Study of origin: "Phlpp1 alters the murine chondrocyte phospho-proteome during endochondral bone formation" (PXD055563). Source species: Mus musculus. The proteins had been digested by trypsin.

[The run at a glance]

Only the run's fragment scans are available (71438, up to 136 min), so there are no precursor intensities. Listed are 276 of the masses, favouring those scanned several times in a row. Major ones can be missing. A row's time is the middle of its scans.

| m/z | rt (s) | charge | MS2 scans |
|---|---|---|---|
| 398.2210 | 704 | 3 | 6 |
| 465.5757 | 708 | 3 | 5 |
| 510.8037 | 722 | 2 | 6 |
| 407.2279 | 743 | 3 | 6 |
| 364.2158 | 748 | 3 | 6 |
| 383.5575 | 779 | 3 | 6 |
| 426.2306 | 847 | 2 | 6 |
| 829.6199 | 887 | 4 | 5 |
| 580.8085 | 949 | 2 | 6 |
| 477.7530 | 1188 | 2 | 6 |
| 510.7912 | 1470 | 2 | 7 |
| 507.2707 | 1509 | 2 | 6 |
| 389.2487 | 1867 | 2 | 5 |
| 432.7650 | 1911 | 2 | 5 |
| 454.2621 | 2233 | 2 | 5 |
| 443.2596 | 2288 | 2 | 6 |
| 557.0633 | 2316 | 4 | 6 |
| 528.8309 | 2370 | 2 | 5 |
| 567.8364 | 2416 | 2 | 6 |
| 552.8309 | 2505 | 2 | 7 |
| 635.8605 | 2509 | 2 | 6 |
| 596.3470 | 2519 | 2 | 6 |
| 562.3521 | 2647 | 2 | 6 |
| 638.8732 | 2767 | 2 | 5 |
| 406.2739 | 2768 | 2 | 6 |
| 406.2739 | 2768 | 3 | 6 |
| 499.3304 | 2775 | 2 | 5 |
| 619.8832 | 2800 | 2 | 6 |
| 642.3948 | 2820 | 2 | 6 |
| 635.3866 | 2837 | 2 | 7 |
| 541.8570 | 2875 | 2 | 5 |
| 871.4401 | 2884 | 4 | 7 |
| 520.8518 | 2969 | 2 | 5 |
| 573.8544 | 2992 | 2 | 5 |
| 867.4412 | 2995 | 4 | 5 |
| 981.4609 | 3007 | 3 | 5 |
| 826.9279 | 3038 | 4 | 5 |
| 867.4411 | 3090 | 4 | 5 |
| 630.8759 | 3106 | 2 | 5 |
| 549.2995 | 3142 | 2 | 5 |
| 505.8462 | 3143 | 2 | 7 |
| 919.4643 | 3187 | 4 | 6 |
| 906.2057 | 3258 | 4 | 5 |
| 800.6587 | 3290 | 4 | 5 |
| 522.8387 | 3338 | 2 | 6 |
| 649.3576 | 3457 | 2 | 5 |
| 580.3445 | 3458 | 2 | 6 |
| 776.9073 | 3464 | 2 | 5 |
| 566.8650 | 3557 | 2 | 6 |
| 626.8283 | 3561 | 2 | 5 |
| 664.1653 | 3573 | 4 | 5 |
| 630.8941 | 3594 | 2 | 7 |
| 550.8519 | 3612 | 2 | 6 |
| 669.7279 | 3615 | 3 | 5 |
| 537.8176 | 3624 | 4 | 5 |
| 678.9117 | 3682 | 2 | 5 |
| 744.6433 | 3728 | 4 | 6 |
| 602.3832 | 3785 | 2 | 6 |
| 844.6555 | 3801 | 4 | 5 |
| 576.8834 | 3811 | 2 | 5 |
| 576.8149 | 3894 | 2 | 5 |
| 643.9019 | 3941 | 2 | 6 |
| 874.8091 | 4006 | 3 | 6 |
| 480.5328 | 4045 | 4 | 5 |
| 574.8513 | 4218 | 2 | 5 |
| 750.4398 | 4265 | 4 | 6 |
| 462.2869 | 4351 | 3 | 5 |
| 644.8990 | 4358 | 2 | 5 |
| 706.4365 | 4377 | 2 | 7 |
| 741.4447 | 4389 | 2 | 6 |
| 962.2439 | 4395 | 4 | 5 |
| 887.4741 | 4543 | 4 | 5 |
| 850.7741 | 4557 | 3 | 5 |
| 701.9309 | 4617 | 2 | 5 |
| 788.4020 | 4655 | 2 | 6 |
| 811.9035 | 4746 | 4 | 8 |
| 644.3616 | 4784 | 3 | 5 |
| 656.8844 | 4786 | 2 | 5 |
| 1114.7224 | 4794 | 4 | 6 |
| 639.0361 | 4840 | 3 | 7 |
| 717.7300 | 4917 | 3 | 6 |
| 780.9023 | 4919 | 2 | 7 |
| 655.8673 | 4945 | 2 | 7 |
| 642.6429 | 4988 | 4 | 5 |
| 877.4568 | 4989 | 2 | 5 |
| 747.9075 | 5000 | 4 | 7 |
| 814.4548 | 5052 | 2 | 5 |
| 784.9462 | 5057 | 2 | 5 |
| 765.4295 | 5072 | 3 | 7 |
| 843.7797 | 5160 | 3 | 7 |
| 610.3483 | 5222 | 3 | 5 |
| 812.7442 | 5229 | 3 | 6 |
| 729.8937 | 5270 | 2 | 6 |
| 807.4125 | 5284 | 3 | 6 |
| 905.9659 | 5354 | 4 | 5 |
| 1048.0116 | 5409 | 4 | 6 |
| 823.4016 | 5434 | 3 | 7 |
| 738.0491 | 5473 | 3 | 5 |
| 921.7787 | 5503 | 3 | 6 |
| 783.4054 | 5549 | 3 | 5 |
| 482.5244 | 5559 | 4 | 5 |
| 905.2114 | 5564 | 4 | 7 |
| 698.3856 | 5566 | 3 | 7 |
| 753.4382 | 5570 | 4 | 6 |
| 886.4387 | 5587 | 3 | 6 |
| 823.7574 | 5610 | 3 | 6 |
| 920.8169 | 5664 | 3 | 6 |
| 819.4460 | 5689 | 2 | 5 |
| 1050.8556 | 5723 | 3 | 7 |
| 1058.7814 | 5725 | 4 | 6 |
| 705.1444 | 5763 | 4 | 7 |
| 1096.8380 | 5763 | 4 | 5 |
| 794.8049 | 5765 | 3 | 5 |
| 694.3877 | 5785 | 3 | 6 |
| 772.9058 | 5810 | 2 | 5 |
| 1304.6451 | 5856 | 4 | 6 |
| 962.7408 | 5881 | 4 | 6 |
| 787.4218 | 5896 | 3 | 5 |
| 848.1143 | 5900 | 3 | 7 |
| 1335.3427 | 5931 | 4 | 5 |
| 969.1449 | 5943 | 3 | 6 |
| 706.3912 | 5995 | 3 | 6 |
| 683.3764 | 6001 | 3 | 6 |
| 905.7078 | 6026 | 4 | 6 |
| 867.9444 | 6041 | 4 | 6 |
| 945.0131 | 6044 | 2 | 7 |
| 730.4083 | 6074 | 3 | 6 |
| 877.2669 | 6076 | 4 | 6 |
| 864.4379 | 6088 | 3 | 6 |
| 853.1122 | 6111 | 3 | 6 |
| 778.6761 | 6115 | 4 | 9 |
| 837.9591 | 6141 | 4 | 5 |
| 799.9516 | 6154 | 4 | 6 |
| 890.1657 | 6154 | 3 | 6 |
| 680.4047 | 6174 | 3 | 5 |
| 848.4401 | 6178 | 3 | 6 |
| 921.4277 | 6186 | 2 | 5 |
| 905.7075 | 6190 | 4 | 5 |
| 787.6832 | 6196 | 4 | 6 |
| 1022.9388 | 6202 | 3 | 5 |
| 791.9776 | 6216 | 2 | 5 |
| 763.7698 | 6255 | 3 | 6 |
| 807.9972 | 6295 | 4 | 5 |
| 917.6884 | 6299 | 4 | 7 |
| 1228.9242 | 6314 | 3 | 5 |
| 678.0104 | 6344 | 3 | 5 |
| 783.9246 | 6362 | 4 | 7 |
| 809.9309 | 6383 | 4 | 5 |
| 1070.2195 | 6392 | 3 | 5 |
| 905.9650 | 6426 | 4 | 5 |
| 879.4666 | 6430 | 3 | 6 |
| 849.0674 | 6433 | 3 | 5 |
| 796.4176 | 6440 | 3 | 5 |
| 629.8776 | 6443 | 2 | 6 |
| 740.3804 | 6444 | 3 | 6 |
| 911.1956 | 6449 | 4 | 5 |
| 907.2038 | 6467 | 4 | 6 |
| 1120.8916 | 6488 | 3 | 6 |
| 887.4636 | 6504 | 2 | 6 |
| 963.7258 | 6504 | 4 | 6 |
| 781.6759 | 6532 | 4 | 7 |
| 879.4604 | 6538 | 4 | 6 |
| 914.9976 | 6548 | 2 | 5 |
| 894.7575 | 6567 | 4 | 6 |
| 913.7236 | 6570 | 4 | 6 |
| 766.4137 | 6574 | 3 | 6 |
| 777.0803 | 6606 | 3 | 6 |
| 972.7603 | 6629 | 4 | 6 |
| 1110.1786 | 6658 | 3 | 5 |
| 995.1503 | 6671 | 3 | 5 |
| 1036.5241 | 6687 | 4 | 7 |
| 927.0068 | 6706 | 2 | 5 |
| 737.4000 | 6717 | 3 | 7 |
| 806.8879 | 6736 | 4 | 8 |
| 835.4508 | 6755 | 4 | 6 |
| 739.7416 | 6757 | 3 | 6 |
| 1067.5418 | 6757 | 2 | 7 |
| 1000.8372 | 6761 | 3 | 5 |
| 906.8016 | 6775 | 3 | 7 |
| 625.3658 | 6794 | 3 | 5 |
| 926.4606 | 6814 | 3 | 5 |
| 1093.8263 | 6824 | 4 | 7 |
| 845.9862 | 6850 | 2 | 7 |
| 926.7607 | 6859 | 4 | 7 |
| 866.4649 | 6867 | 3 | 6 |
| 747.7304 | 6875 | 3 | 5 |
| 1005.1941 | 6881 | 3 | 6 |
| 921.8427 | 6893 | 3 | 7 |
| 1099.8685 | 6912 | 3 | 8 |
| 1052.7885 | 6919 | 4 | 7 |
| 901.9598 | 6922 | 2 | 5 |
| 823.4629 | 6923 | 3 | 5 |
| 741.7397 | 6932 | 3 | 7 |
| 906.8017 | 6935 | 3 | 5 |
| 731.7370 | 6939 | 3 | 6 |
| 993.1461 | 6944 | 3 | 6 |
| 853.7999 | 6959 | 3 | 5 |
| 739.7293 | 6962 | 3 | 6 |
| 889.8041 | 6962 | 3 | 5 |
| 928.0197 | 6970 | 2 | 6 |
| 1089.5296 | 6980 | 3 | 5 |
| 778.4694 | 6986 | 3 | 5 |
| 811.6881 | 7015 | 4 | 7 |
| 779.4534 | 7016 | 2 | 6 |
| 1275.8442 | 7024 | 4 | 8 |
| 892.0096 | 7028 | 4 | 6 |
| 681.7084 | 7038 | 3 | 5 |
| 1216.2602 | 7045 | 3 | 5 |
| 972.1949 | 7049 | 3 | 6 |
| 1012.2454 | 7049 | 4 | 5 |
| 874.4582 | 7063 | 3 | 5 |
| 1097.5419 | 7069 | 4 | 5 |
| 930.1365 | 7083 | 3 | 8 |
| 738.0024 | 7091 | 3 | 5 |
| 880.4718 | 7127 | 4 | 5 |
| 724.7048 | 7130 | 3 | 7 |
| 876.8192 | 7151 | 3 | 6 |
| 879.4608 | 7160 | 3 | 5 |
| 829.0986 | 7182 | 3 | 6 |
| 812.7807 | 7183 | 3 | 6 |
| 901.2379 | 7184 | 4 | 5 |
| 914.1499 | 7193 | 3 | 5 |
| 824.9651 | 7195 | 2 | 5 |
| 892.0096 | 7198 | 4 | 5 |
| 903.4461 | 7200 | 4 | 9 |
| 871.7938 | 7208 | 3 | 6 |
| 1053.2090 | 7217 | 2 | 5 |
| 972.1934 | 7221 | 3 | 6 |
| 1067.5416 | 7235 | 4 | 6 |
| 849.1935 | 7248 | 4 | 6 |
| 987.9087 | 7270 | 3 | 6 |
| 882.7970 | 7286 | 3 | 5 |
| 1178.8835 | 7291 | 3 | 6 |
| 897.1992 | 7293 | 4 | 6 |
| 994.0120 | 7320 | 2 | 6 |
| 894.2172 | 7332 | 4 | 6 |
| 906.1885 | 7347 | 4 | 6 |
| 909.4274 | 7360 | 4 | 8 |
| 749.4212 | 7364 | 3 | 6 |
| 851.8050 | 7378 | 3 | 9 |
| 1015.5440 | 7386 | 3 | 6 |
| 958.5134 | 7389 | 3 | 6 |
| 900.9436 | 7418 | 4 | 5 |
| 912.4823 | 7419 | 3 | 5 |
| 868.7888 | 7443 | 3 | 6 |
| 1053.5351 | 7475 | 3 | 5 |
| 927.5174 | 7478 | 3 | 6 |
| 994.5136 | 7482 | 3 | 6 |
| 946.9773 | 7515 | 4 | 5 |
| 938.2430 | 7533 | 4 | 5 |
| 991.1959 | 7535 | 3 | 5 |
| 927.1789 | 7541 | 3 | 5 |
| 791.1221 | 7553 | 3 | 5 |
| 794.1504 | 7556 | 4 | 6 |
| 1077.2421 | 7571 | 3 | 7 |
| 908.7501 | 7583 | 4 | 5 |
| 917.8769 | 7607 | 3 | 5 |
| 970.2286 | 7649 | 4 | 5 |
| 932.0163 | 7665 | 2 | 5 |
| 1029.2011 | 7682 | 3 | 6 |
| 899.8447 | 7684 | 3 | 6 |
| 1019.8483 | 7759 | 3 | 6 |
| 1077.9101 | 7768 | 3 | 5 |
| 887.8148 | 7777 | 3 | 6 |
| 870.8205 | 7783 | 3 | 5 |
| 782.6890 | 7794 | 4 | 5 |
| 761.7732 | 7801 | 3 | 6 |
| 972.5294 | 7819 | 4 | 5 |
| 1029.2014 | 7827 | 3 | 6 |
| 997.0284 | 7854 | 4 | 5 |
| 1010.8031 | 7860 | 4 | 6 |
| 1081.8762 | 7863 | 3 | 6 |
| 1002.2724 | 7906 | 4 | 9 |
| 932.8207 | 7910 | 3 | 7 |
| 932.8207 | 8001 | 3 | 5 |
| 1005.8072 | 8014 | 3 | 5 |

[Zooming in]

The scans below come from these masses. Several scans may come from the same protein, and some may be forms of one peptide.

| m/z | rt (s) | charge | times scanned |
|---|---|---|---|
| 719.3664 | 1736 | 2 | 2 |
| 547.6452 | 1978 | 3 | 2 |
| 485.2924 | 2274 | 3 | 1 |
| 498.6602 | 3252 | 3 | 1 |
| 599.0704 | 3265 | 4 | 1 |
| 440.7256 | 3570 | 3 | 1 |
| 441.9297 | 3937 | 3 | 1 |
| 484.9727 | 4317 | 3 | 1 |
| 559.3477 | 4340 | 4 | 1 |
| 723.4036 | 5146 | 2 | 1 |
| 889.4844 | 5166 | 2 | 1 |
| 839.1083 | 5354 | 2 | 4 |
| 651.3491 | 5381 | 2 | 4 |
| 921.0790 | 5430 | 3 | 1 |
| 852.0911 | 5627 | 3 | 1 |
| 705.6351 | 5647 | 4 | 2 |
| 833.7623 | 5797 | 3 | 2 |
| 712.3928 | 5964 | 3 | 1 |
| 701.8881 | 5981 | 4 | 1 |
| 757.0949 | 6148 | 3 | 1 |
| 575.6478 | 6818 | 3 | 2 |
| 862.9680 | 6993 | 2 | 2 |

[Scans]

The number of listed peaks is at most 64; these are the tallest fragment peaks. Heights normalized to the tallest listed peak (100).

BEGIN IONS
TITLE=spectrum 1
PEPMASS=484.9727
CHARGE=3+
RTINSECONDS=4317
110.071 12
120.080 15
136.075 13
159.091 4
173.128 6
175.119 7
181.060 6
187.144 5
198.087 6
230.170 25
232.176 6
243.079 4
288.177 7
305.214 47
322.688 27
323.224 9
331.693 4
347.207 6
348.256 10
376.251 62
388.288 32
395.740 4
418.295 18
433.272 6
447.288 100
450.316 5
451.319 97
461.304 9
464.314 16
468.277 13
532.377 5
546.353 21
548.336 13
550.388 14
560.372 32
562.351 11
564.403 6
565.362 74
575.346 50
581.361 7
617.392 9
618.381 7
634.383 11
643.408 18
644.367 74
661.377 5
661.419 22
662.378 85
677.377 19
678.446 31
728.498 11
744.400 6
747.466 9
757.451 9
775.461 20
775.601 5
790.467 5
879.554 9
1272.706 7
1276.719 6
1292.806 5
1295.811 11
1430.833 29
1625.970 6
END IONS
Leading candidate: [TMTpro]-AAQSLLNK[TMTpro], probability 99%
Fragment matches: 447.29 b2 | 451.32 y1 | 662.38 b4 | 565.36 y2 | 644.37 b4-H2O | 376.25 b1 | 575.35 b3 | 305.21 whole tag | 678.45 y3 | 661.42 y3-NH3 | 775.46 b5 | 548.34 y2-NH3 | 634.38 a4 | 348.26 a1 | 747.47 a5 | 757.45 b5-H2O

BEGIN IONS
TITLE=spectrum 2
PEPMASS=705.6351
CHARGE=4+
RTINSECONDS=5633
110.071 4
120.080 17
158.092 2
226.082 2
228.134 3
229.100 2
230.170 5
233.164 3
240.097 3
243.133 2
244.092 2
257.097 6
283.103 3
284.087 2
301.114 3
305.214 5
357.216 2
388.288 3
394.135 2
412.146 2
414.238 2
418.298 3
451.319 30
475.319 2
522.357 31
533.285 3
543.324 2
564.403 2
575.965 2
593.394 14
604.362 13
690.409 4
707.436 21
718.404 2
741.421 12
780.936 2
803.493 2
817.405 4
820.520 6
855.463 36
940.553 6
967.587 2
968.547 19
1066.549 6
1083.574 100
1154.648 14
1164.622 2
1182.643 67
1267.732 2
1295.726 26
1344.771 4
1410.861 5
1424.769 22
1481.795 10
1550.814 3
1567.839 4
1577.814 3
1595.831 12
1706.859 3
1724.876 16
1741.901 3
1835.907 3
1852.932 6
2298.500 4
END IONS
Leading candidate: [TMTpro]-LGEHNIDVLEGNEQFINAAK[TMTpro], probability 99%
Fragment matches: 1083.57 b7 | 1182.64 b8 | 855.46 b5 | 522.36 y2 | 451.32 y1 | 1295.73 b9 | 1424.77 b10 | 707.44 y4 | 968.55 b6 | 120.08 imm F | 1724.88 b13 | 1154.65 a8 | 593.39 y3 | 604.36 b3 | 741.42 b4 | 1595.83 b12 | 1481.80 b11 | 1852.93 b14 | 820.52 y5 | 1066.55 b7-NH3 | 940.55 a6 | 305.21 whole tag | 690.41 y4-NH3 | 110.07 imm H | 1567.84 a12 | 283.10 int(EGN-H2O) | 418.30 b1 | 1577.81 b12-H2O | 228.13 int(NI) | 301.11 int(EGN) | 1706.86 b13-H2O | 1835.91 b14-NH3 | 533.29 b7-H2O²⁺ | 803.49 y5-NH3 | 1164.62 b8-H2O | 1267.73 a9 | 243.13 int(LE) | 244.09 int(NE) | 475.32 b2 | 226.08 int(NE-H2O) | 967.59 y6

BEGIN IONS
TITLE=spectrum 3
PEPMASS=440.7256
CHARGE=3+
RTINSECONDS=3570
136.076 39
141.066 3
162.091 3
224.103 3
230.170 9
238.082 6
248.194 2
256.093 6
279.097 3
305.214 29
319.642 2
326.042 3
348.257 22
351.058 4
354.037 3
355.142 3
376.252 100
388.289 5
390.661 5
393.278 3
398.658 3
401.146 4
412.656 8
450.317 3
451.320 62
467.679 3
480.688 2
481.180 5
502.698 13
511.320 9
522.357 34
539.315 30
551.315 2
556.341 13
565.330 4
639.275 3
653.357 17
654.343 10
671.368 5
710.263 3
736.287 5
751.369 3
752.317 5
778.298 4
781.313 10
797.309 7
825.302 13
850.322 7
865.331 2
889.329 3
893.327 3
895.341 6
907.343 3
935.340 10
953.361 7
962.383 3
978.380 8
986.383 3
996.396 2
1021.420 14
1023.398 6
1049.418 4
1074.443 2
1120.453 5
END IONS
Leading candidate: unknown

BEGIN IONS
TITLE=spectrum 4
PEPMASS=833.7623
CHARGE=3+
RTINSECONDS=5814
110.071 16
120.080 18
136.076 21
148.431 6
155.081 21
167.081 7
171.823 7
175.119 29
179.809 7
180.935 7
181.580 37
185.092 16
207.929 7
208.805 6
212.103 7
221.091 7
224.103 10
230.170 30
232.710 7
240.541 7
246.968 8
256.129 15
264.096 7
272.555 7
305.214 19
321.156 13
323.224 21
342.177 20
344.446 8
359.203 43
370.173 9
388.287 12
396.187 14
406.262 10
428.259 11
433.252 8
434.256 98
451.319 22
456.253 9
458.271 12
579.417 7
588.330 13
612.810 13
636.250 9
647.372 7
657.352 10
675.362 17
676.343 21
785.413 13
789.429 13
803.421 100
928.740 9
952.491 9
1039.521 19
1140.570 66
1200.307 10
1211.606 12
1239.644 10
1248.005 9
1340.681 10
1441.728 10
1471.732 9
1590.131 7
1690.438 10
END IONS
Leading candidate: [TMTpro]-EPGSQPGTTTVTSYLSMVPSR, probability 99%
Fragment matches: 803.42 b5 | 434.26 b1 | 1140.57 y10 | 359.20 y3 | 175.12 y1 | 676.34 y6 | 155.08 int(PG) | 136.08 imm Y | 342.18 y3-NH3 | 305.21 whole tag | 1039.52 y9 | 675.36 b4 | 185.09 int(PS) | 256.13 int(PGT) | 785.41 b5-H2O | 789.43 y7 | 588.33 b3 | 458.27 y4 | 406.26 a1 | 1239.64 y11 | 657.35 b4-H2O | 1441.73 y13 | 1340.68 y12 | 370.17 int(PGSQ) | 952.49 y8 | 167.08 int(PS-H2O)

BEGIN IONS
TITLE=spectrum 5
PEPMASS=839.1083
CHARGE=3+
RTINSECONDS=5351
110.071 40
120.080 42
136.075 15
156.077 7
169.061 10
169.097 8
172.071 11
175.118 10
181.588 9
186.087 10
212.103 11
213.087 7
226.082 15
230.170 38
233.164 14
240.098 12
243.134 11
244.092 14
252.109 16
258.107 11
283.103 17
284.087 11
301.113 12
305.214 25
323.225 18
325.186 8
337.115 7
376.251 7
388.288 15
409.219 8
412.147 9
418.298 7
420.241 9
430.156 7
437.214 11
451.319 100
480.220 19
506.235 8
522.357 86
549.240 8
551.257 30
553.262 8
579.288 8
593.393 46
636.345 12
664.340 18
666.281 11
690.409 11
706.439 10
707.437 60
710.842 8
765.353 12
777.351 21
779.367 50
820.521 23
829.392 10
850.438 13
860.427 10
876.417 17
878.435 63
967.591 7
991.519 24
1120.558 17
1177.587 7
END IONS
Relative to scan 2, the neutral mass is about 304.21 Da lighter. The peaks in common include that scan's y1, y2, y3, y4, y5 and y6. Moved by the same mass: scan 2's b4 to 437.21, b5 to 551.26, b6 to 664.34, b7 to 779.37, b8 to 878.44.
Leading candidate: LGEHNIDVLEGNEQFINAAK[TMTpro], probability 99%
Fragment matches: 451.32 y1 | 522.36 y2 | 878.44 b8 | 707.44 y4 | 779.37 b7 | 593.39 y3 | 120.08 imm F | 110.07 imm H | 551.26 b5 | 305.21 whole tag | 991.52 b9 | 820.52 y5 | 480.22 int(HNID) | 664.34 b6 | 283.10 int(EGN-H2O) | 1120.56 b10 | 252.11 int(HN) | 226.08 int(NE-H2O) | 244.09 int(NE) | 850.44 a8 | 240.10 int(EQ-H2O) | 636.35 a6 | 301.11 int(EGN) | 690.41 y4-NH3 | 172.07 int(GN) | 243.13 int(LE) | 258.11 int(EQ) | 437.21 b4 | 186.09 int(NA) | 860.43 b8-H2O | 409.22 a4 | 710.84 b13²⁺ | 430.16 int(EGNE) | 1177.59 b11 | 967.59 y6

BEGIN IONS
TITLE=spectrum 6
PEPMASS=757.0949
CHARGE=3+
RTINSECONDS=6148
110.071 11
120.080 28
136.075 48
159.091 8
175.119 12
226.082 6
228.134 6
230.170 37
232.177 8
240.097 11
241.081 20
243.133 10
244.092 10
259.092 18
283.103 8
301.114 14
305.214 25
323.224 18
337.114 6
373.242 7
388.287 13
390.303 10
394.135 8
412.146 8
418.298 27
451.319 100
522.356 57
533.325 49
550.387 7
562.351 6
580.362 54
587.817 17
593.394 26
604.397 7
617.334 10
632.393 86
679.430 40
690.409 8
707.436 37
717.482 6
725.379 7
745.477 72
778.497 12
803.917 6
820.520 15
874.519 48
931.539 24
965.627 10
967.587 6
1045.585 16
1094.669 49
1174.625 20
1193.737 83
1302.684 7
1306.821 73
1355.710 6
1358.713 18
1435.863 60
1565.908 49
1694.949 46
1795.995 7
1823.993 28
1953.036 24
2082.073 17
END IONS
Compared with scan 5, this peptide measures about 246.04 Da lighter. The peaks in common include scan 5's y1, y2, y3, y4, y5 and y6. Shifted by that mass: that scan's b6 to 418.30 (b1 here), b7 to 533.33 (b2 here), b8 to 632.39 (b3 here), b9 to 745.48 (b4 here), b10 to 874.52 (b5 here).
Leading candidate: [TMTpro]-IDVLEGNEQFINAAK[TMTpro], probability 99%
Fragment matches: 451.32 y1 | 632.39 b3 | 745.48 b4 | 522.36 y2 | 533.33 b2 | 874.52 b5 | 707.44 y4 | 120.08 imm F | 418.30 b1 | 593.39 y3 | 305.21 whole tag | 931.54 b6 | 1174.63 b8 | 1045.59 b7 | 820.52 y5 | 301.11 int(EGN) | 243.13 int(LE) | 244.09 int(NE) | 390.30 a1 | 690.41 y4-NH3 | 283.10 int(EGN-H2O) | 1302.68 b9 | 604.40 a3 | 228.13 int(IN) | 967.59 y6 | 717.48 a4 | 226.08 int(NE-H2O)

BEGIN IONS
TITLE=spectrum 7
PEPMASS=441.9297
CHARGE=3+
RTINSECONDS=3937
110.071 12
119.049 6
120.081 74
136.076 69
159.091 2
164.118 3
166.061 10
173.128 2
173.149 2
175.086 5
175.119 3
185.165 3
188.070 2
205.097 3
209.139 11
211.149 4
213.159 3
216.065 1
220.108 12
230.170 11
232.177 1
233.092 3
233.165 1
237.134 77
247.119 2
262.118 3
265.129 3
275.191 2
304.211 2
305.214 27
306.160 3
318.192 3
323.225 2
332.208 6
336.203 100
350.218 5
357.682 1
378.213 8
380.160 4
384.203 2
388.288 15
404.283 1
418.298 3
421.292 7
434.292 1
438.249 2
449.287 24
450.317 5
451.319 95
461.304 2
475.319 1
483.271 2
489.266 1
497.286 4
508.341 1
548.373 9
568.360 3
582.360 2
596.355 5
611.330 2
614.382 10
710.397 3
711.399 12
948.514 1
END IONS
Leading candidate: VHVIFNYK[TMTpro], probability 99%
Fragment matches: 336.20 b3 | 451.32 y1 | 237.13 b2 | 120.08 imm F | 136.08 imm Y | 305.21 whole tag | 449.29 b4 | 110.07 imm H | 711.40 y3-NH3 | 209.14 a2 | 614.38 y2 | 421.29 a4 | 596.36 b5 | 350.22 int(HVI) | 497.29 int(HVIF) | 262.12 int(FN) | 710.40 b6 | 318.19 b3-H2O | 185.17 int(VI-CO) | 568.36 a5 | 213.16 int(VI) | 438.25 y4²⁺ | 434.29 y1-NH3

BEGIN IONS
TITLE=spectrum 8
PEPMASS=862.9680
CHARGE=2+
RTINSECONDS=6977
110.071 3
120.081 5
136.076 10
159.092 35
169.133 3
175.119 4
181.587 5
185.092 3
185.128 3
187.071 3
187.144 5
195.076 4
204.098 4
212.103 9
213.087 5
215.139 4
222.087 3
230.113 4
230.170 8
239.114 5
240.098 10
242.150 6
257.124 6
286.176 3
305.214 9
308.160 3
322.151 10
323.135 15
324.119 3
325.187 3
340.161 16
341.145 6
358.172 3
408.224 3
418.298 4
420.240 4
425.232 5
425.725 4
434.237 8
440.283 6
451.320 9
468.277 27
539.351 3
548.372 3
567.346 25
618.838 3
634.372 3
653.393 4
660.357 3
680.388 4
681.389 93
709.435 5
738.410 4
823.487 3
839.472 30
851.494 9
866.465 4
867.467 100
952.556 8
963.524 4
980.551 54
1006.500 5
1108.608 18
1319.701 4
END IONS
Leading candidate: [TMTpro]-YVNWIQQTIAAN, probability 99%
Fragment matches: 867.47 b4 | 681.39 b3 | 980.55 b5 | 159.09 imm W | 839.47 a4 | 468.28 b1 | 567.35 b2 | 1108.61 b6 | 340.16 int(QQT-H2O) | 136.08 imm Y | 212.10 int(QT-H2O) | 305.21 whole tag | 952.56 a5 | 257.12 y3-H2O | 440.28 a1 | 242.15 int(IQ) | 187.14 int(TI-CO) | 215.14 int(TI) | 963.52 b5-NH3 | 653.39 a3 | 230.11 int(QT) | 1319.70 b8-H2O | 204.10 y2 | 358.17 int(QQT) | 187.07 y2-NH3 | 539.35 a2 | 286.18 int(TIA) | 185.13 int(IA)

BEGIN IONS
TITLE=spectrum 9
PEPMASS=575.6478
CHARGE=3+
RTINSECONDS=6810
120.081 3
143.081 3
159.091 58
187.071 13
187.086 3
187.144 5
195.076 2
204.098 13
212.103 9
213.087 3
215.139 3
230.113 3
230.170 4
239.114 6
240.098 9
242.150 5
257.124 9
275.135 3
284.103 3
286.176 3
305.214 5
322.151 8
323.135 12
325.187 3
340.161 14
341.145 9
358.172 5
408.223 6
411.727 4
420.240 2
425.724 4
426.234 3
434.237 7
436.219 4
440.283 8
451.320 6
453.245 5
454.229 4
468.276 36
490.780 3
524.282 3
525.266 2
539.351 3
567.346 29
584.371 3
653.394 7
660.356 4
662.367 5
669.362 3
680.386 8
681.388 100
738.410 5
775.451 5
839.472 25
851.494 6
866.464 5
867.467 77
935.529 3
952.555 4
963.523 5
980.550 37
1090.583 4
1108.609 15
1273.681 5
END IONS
The same neutral mass as scan 8, at another charge, but 3 min earlier. Recurring here: that scan's b1, b2, b3, b4, b5, b6 and y2.
Leading candidate: [TMTpro]-YVNWIQQTIAAN, probability 99%
Fragment matches: 681.39 b3 | 867.47 b4 | 159.09 imm W | 980.55 b5 | 468.28 b1 | 567.35 b2 | 839.47 a4 | 1108.61 b6 | 340.16 int(QQT-H2O) | 187.07 y2-NH3 | 204.10 y2 | 212.10 int(QT-H2O) | 257.12 y3-H2O | 440.28 a1 | 653.39 a3 | 305.21 whole tag | 187.14 int(TI-CO) | 358.17 int(QQT) | 963.52 b5-NH3 | 242.15 int(IQ) | 952.56 a5 | 230.11 int(QT) | 215.14 int(TI) | 275.14 y3 | 286.18 int(TIA) | 143.08 int(AA) | 539.35 a2

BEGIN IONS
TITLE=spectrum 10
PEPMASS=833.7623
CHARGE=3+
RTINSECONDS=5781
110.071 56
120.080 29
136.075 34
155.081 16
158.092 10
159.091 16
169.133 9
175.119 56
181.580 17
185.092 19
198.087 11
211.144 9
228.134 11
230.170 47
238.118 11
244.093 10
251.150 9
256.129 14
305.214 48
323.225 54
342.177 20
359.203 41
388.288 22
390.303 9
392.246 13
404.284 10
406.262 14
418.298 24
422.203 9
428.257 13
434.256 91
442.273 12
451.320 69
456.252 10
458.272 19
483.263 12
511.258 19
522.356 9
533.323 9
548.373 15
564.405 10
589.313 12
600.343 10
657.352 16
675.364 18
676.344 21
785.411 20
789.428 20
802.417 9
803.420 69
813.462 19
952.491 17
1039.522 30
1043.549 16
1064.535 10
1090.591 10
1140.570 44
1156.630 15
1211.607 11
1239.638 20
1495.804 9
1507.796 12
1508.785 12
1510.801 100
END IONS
The same precursor as scan 4. Shared peaks include that scan's y3, y4, y6, y7, y8, y9, y10 and y11.
Leading candidate: [TMTpro]-EPGSQPGTTTVTSYLSMVPSR, probability 99%
Fragment matches: 434.26 b1 | 803.42 b5 | 175.12 y1 | 305.21 whole tag | 1140.57 y10 | 359.20 y3 | 136.08 imm Y | 1039.52 y9 | 676.34 y6 | 342.18 y3-NH3 | 785.41 b5-H2O | 789.43 y7 | 1239.64 y11 | 185.09 int(PS) | 511.26 y9-H2O²⁺ | 458.27 y4 | 675.36 b4 | 952.49 y8 | 155.08 int(PG) | 657.35 b4-H2O | 256.13 int(PGT) | 406.26 a1 | 589.31 y5 | 238.12 int(PGT-H2O) | 158.09 y1-NH3

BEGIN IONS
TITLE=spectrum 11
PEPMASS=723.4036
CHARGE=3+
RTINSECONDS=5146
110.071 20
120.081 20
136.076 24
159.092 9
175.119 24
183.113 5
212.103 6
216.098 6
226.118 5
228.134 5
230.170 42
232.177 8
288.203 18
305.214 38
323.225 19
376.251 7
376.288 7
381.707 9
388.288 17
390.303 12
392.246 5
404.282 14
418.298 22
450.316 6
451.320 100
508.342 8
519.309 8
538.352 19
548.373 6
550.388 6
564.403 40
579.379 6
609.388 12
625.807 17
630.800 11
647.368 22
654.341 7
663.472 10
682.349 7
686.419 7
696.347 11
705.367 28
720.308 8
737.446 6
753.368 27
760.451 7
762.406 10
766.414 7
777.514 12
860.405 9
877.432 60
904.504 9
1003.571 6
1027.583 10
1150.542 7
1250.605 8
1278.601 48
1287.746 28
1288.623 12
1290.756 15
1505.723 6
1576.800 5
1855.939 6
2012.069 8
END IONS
Leading candidate: [TMTpro]-REGDDWSQLNVLK[TMTpro], probability 99%
Fragment matches: 451.32 y1 | 877.43 b5 | 1278.60 b8 | 564.40 y2 | 305.21 whole tag | 753.37 b10²⁺ | 777.51 y4 | 696.35 b9²⁺ | 630.80 b8-H2O²⁺ | 762.41 b4 | 663.47 y3 | 159.09 imm W | 860.41 b5-NH3 | 381.71 b4²⁺ | 1250.61 a8 | 1150.54 b7 | 1505.72 b10

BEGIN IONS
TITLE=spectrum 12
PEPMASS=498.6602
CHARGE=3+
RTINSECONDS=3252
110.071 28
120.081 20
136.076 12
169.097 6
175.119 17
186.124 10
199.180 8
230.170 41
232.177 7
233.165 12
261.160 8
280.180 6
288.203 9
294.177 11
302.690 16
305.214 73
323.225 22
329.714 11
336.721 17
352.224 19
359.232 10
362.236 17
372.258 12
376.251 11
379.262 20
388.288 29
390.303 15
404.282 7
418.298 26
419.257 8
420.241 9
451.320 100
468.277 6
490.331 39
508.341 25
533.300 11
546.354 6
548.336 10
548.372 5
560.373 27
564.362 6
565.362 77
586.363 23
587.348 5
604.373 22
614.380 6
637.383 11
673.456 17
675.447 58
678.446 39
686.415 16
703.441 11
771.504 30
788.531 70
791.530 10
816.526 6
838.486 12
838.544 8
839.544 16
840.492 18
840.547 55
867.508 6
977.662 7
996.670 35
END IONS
Leading candidate: GK[TMTpro]NVLINK[TMTpro], probability 99%
Fragment matches: 451.32 y1 | 565.36 y2 | 305.21 whole tag | 788.53 a5 | 675.45 a4 | 678.45 y3 | 490.33 b2 | 586.36 b3-H2O | 604.37 b3 | 352.22 b4²⁺ | 686.42 b4-NH3 | 302.69 b3²⁺ | 703.44 b4 | 294.18 b3-NH3²⁺ | 548.34 y2-NH3 | 791.53 y4 | 816.53 b5 | 587.35 b3-NH3

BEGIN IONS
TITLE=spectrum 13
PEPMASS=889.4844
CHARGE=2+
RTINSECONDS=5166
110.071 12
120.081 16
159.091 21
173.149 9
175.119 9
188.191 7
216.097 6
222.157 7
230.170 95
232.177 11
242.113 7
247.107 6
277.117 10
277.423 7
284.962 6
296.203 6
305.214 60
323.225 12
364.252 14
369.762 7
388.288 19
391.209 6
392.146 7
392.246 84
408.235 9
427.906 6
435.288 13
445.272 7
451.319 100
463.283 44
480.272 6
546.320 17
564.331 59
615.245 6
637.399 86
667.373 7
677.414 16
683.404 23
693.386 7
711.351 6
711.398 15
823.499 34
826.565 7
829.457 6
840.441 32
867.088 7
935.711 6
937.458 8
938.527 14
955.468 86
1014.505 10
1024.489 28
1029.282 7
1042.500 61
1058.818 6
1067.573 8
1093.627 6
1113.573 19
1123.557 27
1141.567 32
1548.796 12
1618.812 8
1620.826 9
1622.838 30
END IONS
Leading candidate: [TMTpro]-SATFEDSVWK[TMTpro], probability 99%
Fragment matches: 451.32 y1 | 955.47 b6 | 637.40 y2 | 392.25 b1 | 1042.50 b7 | 305.21 whole tag | 564.33 b3 | 463.28 b2 | 823.50 y4 | 840.44 b5 | 1141.57 b8 | 1024.49 b7-H2O | 1123.56 b8-H2O | 683.40 a4 | 159.09 imm W | 1113.57 a8 | 546.32 b3-H2O | 120.08 imm F | 711.40 b4 | 364.25 a1 | 938.53 y5 | 435.29 a2 | 277.12 int(FE) | 1014.51 a7 | 1067.57 y6 | 937.46 b6-H2O | 392.15 int(FED) | 693.39 b4-H2O | 445.27 b2-H2O

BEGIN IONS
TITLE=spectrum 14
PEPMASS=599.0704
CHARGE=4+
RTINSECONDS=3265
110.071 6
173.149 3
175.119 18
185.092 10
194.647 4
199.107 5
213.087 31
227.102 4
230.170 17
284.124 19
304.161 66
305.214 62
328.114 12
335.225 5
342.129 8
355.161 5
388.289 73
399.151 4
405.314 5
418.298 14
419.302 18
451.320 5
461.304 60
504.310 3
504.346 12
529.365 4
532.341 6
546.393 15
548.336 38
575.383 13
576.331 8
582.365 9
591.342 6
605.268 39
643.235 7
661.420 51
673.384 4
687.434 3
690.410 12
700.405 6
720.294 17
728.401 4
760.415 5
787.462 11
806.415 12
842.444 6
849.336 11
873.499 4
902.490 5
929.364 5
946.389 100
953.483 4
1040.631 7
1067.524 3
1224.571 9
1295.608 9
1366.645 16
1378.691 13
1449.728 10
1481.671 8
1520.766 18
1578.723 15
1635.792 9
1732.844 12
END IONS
Leading candidate: IK[TMTpro]DPDAAK[TMTpro]PEDWDER, probability 99%
Fragment matches: 946.39 y7 | 304.16 y2 | 305.21 whole tag | 661.42 b3 | 605.27 y4 | 284.12 int(PDA) | 1520.77 y10 | 175.12 y1 | 720.29 y5 | 546.39 b2 | 1378.69 y8 | 575.38 int(AAK[TMTpro]) | 328.11 int(DPD) | 1732.84 y12 | 690.41 int(DAAK[TMTpro]) | 849.34 y6 | 787.46 int(PDAAK[TMTpro]) | 1449.73 y9 | 1635.79 y11 | 342.13 int(PED) | 643.24 int(PEDWD) | 355.16 int(PDAA) | 929.36 y7-NH3 | 760.42 int(K[TMTpro]DPD) | 399.15 int(DPDA) | 873.50 b5 | 529.37 b2-NH3

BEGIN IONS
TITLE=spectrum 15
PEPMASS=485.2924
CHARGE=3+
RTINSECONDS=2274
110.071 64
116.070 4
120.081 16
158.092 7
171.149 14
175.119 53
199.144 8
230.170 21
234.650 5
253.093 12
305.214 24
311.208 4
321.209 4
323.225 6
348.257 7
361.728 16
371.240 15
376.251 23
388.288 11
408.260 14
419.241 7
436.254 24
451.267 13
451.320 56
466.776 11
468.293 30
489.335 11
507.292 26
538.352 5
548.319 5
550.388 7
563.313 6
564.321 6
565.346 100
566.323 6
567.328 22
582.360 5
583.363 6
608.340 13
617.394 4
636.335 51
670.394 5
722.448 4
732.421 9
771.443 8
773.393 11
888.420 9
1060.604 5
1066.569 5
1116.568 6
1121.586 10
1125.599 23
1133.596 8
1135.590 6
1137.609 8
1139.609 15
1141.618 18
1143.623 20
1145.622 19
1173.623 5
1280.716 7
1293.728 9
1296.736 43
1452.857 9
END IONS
Leading candidate: [TMTpro]-AIQN[Deamidated]K[TMTpro]DR, probability 65%
Fragment matches: 175.12 y1 | 305.21 whole tag | 376.25 b1 | 361.73 y3²⁺ | 489.34 b2 | 732.42 b4 | 158.09 y1-NH3 | 348.26 a1 | 419.24 y4²⁺ | 1060.60 y6-H2O | 617.39 b3 | 722.45 y3

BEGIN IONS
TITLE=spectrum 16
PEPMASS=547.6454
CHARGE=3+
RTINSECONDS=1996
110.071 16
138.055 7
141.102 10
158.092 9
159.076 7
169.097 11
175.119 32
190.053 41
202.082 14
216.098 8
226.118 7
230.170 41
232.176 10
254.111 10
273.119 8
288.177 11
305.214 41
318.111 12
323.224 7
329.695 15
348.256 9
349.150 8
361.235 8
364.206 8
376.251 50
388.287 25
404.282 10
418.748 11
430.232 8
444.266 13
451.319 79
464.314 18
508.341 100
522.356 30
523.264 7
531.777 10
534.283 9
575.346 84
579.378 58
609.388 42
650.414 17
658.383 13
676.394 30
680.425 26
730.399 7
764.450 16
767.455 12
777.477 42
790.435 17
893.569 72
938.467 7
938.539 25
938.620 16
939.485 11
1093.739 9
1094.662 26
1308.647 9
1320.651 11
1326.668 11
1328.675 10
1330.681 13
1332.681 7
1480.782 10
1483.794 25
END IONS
Leading candidate: [TMTpro]-AAQTNSNAAGK[TMTpro], probability 99%
Fragment matches: 508.34 y2 | 575.35 b3 | 451.32 y1 | 579.38 y3 | 376.25 b1 | 305.21 whole tag | 676.39 b4 | 650.41 y4 | 790.44 b5 | 764.45 y5 | 658.38 b4-H2O | 348.26 a1 | 273.12 int(SNA)

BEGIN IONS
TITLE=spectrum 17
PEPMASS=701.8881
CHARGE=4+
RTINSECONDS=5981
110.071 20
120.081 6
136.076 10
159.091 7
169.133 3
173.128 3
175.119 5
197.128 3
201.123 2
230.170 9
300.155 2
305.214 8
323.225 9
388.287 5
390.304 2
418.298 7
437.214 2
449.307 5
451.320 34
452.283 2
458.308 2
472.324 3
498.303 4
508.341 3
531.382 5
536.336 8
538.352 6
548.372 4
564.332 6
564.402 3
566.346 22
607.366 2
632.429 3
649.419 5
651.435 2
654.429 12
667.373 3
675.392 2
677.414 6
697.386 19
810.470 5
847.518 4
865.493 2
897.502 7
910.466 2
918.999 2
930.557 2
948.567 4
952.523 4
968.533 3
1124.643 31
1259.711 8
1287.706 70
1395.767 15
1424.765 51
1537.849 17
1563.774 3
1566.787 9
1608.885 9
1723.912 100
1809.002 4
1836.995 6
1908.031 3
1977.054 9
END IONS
Leading candidate: [TMTpro]-EK[TMTpro]EEYHLADLASLMDK[TMTpro], probability 99%
Fragment matches: 1723.91 b9 | 1287.71 b5 | 1424.77 b6 | 451.32 y1 | 1124.64 b4 | 566.35 y2 | 110.07 imm H | 697.39 y3 | 1537.85 b7 | 136.08 imm Y | 1608.89 b8 | 1977.05 b12-H2O | 1259.71 a5 | 305.21 whole tag | 897.50 y5 | 1837.00 b10 | 810.47 y4 | 498.30 b3²⁺ | 1809.00 a10 | 968.53 y6 | 1908.03 b11 | 173.13 int(SL-CO) | 201.12 int(SL) | 300.16 int(LAD) | 437.21 int(HLAD) | 919.00 b10²⁺

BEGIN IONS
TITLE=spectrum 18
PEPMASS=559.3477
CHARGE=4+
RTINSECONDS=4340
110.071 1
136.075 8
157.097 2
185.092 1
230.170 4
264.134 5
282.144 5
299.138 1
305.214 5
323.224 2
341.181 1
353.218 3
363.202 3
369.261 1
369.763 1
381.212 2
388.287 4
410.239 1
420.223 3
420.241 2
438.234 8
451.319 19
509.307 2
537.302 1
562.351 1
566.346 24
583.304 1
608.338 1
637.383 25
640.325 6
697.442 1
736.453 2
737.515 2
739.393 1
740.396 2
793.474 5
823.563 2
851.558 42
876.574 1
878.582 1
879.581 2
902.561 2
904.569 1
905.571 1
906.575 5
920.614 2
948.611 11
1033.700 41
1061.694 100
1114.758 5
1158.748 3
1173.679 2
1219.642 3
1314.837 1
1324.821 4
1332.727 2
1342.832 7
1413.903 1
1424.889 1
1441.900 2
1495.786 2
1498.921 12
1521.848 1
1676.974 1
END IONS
Leading candidate: [TMTpro]-K[TMTpro]NPLPPSVGVADK[TMTpro], probability 99%
Fragment matches: 1061.69 b4 | 851.56 b2 | 1033.70 a4 | 637.38 y3 | 566.35 y2 | 451.32 y1 | 1498.92 b9 | 948.61 b3 | 438.23 int(PPSVG) | 1342.83 b7 | 305.21 whole tag | 282.14 int(PPS) | 264.13 int(PPS-H2O) | 793.47 y5 | 1324.82 b7-H2O | 1158.75 b5 | 381.21 int(PPSV) | 1173.68 y9 | 920.61 a3 | 823.56 a2 | 1441.90 b8 | 737.52 b1 | 736.45 y4 | 157.10 int(VG) | 1413.90 a8 | 537.30 int(PPSVGV) | 341.18 int(PSVG) | 1314.84 a7 | 369.26 b1²⁺ | 185.09 int(PS)

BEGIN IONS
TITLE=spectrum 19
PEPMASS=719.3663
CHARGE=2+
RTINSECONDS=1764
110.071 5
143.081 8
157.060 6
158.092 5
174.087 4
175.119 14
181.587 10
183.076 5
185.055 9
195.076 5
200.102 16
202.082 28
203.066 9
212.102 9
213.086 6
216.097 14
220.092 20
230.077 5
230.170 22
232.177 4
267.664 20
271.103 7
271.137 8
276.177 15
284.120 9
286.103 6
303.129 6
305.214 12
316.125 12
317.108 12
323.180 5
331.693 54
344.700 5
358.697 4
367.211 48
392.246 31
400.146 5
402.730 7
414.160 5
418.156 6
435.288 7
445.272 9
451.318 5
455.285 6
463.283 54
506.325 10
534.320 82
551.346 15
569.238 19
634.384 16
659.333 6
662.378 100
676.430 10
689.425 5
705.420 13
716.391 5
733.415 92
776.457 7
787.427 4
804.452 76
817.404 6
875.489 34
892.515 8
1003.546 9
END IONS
Leading candidate: [TMTpro]-SAAQAAAQTNSN, probability 99%
Fragment matches: 662.38 b4 | 733.42 b5 | 534.32 b3 | 804.45 b6 | 463.28 b2 | 875.49 b7 | 392.25 b1 | 202.08 y2-H2O | 220.09 y2 | 634.38 a4 | 200.10 int(AQ) | 216.10 int(TN) | 705.42 a5 | 316.13 y3-H2O | 305.21 whole tag | 317.11 y3-NH3 | 506.33 a3 | 1003.55 b8 | 445.27 b2-H2O | 203.07 y2-NH3 | 271.14 int(AAQ) | 143.08 int(AA) | 435.29 a2 | 776.46 a6 | 303.13 int(TNS) | 418.16 y4-NH3 | 716.39 b5-NH3 | 787.43 b6-NH3

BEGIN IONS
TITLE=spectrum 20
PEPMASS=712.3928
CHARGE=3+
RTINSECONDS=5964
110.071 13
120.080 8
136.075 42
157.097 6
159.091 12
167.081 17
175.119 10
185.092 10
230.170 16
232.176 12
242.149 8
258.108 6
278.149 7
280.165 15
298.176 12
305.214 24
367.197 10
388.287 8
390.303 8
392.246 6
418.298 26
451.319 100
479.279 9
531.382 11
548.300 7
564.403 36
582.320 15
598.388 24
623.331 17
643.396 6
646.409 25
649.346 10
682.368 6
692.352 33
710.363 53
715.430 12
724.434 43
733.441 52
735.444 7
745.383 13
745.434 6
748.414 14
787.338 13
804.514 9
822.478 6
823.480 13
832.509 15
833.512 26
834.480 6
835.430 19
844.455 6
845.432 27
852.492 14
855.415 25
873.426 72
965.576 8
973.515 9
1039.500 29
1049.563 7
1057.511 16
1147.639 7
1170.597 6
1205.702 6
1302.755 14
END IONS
Leading candidate: [TMTpro]-SSGSSYPSLLQC[Carbamidomethyl]LK[TMTpro], probability 99%
Fragment matches: 451.32 y1 | 873.43 b6 | 710.36 b5 | 724.43 y3 | 136.08 imm Y | 564.40 y2 | 692.35 b5-H2O | 1039.50 b8-H2O | 845.43 a6 | 855.42 b6-H2O | 305.21 whole tag | 167.08 int(PS-H2O) | 623.33 b4 | 1057.51 b8 | 280.17 int(PSL-H2O) | 852.49 y4 | 748.41 y10-NH3²⁺ | 298.18 int(PSL) | 185.09 int(PS) | 479.28 b2 | 965.58 y5 | 242.15 int(LQ) | 1170.60 b9 | 682.37 a5 | 392.25 b1 | 157.10 int(PS-CO) | 834.48 y4-H2O
Looks chimeric with: [TMTpro]-LLDSVPPTAISHFK[TMTpro], charge 3, m/z 711.76; its peaks: 531.38 b2 | 598.39 y2 | 646.41 b3 | 733.44 b4 | 735.44 y3 | 822.48 y4 | 832.51 b5

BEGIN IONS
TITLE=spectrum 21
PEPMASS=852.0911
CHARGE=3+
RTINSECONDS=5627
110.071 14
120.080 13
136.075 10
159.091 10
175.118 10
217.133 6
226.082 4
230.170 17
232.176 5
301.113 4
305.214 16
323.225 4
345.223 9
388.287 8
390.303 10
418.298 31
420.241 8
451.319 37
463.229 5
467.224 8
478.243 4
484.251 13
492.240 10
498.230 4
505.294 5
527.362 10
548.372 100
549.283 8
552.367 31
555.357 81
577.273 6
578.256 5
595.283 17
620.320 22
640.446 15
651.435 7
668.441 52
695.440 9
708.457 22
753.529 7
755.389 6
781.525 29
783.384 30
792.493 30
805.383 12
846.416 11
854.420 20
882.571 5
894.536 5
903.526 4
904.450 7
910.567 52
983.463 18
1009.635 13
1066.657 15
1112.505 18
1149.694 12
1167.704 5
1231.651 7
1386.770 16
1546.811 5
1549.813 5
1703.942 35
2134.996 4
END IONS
Leading candidate: [TMTpro]-DEAYAEEFGNETWGVTK[TMTpro], probability 99%
Fragment matches: 451.32 y1 | 552.37 y2 | 783.38 b4 | 620.32 b3 | 708.46 y4 | 854.42 b5 | 983.46 b6 | 1112.51 b7 | 305.21 whole tag | 120.08 imm F | 846.42 precursor-NH3³⁺ | 136.08 imm Y | 159.09 imm W | 420.24 b1 | 549.28 b2 | 651.44 y3 | 755.39 a4 | 894.54 y5 | 301.11 int(GNE)

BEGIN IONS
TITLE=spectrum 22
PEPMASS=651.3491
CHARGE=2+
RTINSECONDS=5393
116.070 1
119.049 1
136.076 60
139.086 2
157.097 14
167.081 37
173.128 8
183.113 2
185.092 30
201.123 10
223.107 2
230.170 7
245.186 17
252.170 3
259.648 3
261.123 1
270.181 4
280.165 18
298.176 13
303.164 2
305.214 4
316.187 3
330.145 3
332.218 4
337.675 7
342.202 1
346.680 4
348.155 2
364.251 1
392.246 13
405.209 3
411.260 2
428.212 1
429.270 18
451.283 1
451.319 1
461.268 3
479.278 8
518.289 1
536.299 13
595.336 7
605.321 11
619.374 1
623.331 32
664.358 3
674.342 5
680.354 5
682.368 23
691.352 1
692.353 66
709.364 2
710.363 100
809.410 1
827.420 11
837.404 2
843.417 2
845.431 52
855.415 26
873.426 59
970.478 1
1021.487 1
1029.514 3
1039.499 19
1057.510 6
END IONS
Against scan 20, the neutral mass is about 833.47 Da lighter. Recurring here: that scan's b1, b2, b4, b5, b6 and b8.
Leading candidate: [TMTpro]-SSGSSYPSLL, probability 99%
Fragment matches: 710.36 b5 | 692.35 b5-H2O | 136.08 imm Y | 873.43 b6 | 845.43 a6 | 167.08 int(PS-H2O) | 623.33 b4 | 185.09 int(PS) | 855.42 b6-H2O | 682.37 a5 | 1039.50 b8-H2O | 280.17 int(PSL-H2O) | 429.27 y4 | 245.19 y2 | 157.10 int(PS-CO) | 536.30 b3 | 298.18 int(PSL) | 392.25 b1 | 605.32 b4-H2O | 201.12 int(SL) | 479.28 b2 | 173.13 int(SL-CO) | 595.34 a4 | 1057.51 b8 | 305.21 whole tag | 332.22 y3 | 330.15 int(SYP-H2O) | 1029.51 a8 | 461.27 b2-H2O | 348.16 int(SYP) | 411.26 y4-H2O | 183.11 int(SL-H2O) | 518.29 b3-H2O | 261.12 int(YP) | 364.25 a1 | 451.28 a2 | 970.48 b7

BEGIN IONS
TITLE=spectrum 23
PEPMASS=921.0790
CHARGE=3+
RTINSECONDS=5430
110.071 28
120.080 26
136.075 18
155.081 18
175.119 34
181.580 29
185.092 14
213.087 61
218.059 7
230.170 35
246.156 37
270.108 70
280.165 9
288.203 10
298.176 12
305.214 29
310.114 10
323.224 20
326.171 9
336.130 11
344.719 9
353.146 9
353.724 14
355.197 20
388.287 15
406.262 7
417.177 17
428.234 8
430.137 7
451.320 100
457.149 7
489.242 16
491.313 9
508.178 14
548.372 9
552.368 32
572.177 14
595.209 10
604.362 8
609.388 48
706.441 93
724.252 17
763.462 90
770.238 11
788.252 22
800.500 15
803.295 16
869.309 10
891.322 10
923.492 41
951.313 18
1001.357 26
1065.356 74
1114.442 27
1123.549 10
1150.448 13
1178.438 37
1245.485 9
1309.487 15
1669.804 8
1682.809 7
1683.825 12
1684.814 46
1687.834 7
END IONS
Leading candidate: DM[Oxidation]HGDSEYNIMFGPDIC[Carbamidomethyl]GPGTK[TMTpro], probability 70% or DMH[Oxidation]GDSEYNIMFGPDIC[Carbamidomethyl]GPGTK[TMTpro], probability 30%
Fragment matches for the first candidate: 451.32 y1 | 706.44 y4 | 763.46 y5 | 1065.36 b9 | 270.11 int(GPD) | 213.09 int(PD) | 609.39 y3 | 923.49 y6 | 1178.44 b10 | 552.37 y2 | 305.21 whole tag | 110.07 imm H | 1114.44 b10-CH4SO | 120.08 imm F | 1001.36 b9-CH4SO | 788.25 b7 | 136.08 imm Y | 155.08 int(GP) | 951.31 b8 | 724.25 b7-CH4SO | 417.18 int(FGPD) | 1309.49 b11 | 508.18 b5-CH4SO | 185.09 int(PD-CO) | 353.72 y4²⁺ | 572.18 b5 | 1150.45 a10 | 336.13 b3-CH4SO | 770.24 b7-H2O | 310.11 int(HGD) | 595.21 b6-CH4SO | 344.72 y4-H2O²⁺ | 326.17 int(PDI) | 1245.49 b11-CH4SO | 218.06 int(C[Carbamidomethyl]G) | 457.15 b4

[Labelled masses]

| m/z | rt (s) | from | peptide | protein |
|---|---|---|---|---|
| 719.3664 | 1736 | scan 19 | [TMTpro]-SAAQAAAQTNSN | Serbp1 |
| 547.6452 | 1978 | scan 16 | [TMTpro]-AAQTNSNAAGK[TMTpro] | Serbp1 |
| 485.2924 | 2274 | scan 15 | [TMTpro]-AIQN[Deamidated]K[TMTpro]DR (uncertain) | Serbp1, if the peptide is right |
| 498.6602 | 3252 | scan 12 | GK[TMTpro]NVLINK[TMTpro] | Calr |
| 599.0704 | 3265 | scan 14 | IK[TMTpro]DPDAAK[TMTpro]PEDWDER | Calr |
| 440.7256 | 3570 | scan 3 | no label | - |
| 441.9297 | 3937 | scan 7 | VHVIFNYK[TMTpro] | Calr |
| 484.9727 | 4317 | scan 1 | [TMTpro]-AAQSLLNK[TMTpro] | Ddx19a |
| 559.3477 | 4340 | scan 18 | [TMTpro]-K[TMTpro]NPLPPSVGVADK[TMTpro] | Serbp1 |
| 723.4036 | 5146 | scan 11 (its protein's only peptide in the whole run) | [TMTpro]-REGDDWSQLNVLK[TMTpro] | Scnm1 (rests on one peptide) |
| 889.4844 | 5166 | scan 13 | [TMTpro]-SATFEDSVWK[TMTpro] | Ddx19a |
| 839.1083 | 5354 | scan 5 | LGEHNIDVLEGNEQFINAAK[TMTpro] | Trypsin (P00761) of Sus scrofa, a contaminant |
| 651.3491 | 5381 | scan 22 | [TMTpro]-SSGSSYPSLL | Trypsin (P00761) of Sus scrofa, a contaminant |
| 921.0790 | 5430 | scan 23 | DM[Oxidation]HGDSEYNIMFGPDIC[Carbamidomethyl]GPGTK[TMTpro] (site uncertain) | Calr |
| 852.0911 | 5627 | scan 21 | [TMTpro]-DEAYAEEFGNETWGVTK[TMTpro] | Calr |
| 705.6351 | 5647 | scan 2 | [TMTpro]-LGEHNIDVLEGNEQFINAAK[TMTpro] | Trypsin (P00761) of Sus scrofa, a contaminant |
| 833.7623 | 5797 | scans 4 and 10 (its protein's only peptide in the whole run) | [TMTpro]-EPGSQPGTTTVTSYLSMVPSR | Pvr (rests on one peptide) |
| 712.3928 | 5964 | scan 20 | [TMTpro]-SSGSSYPSLLQC[Carbamidomethyl]LK[TMTpro] | Trypsin (P00761) of Sus scrofa, a contaminant |
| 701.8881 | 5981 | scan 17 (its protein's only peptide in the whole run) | [TMTpro]-EK[TMTpro]EEYHLADLASLMDK[TMTpro] | Mrps27 (rests on one peptide) |
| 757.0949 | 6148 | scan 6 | [TMTpro]-IDVLEGNEQFINAAK[TMTpro] | Trypsin (P00761) of Sus scrofa, a contaminant |
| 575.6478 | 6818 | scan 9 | [TMTpro]-YVNWIQQTIAAN | Trypsin (P00761) of Sus scrofa, a contaminant |
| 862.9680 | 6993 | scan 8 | [TMTpro]-YVNWIQQTIAAN | Trypsin (P00761) of Sus scrofa, a contaminant |

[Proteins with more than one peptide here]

- Scans 1 and 13: 2 peptides of ATP-dependent RNA helicase DDX19A (Ddx19a, Q61655). These scans cover residues 56-63 and 273-282 of its 478 residues.
- Scans 2, 5, 6, 8, 9, 20 and 22: 5 peptides of Trypsin (P00761, Sus scrofa), a common contaminant. These scans cover residues 58-77, 134-147 and 220-231 of its 231 residues.
- Scans 7, 12, 14, 21 and 23: 5 peptides of Calreticulin (Calr, P14211). These scans cover residues 121-142, 144-159, 208-222 and 335-351 of its 416 residues.
- Scans 16, 18 and 19: 3 peptides of SERPINE1 mRNA-binding protein 1 (Serbp1, Q9CY58). These scans cover residues 53-68 and 79-91 of its 407 residues. Scan 15 may belong here too.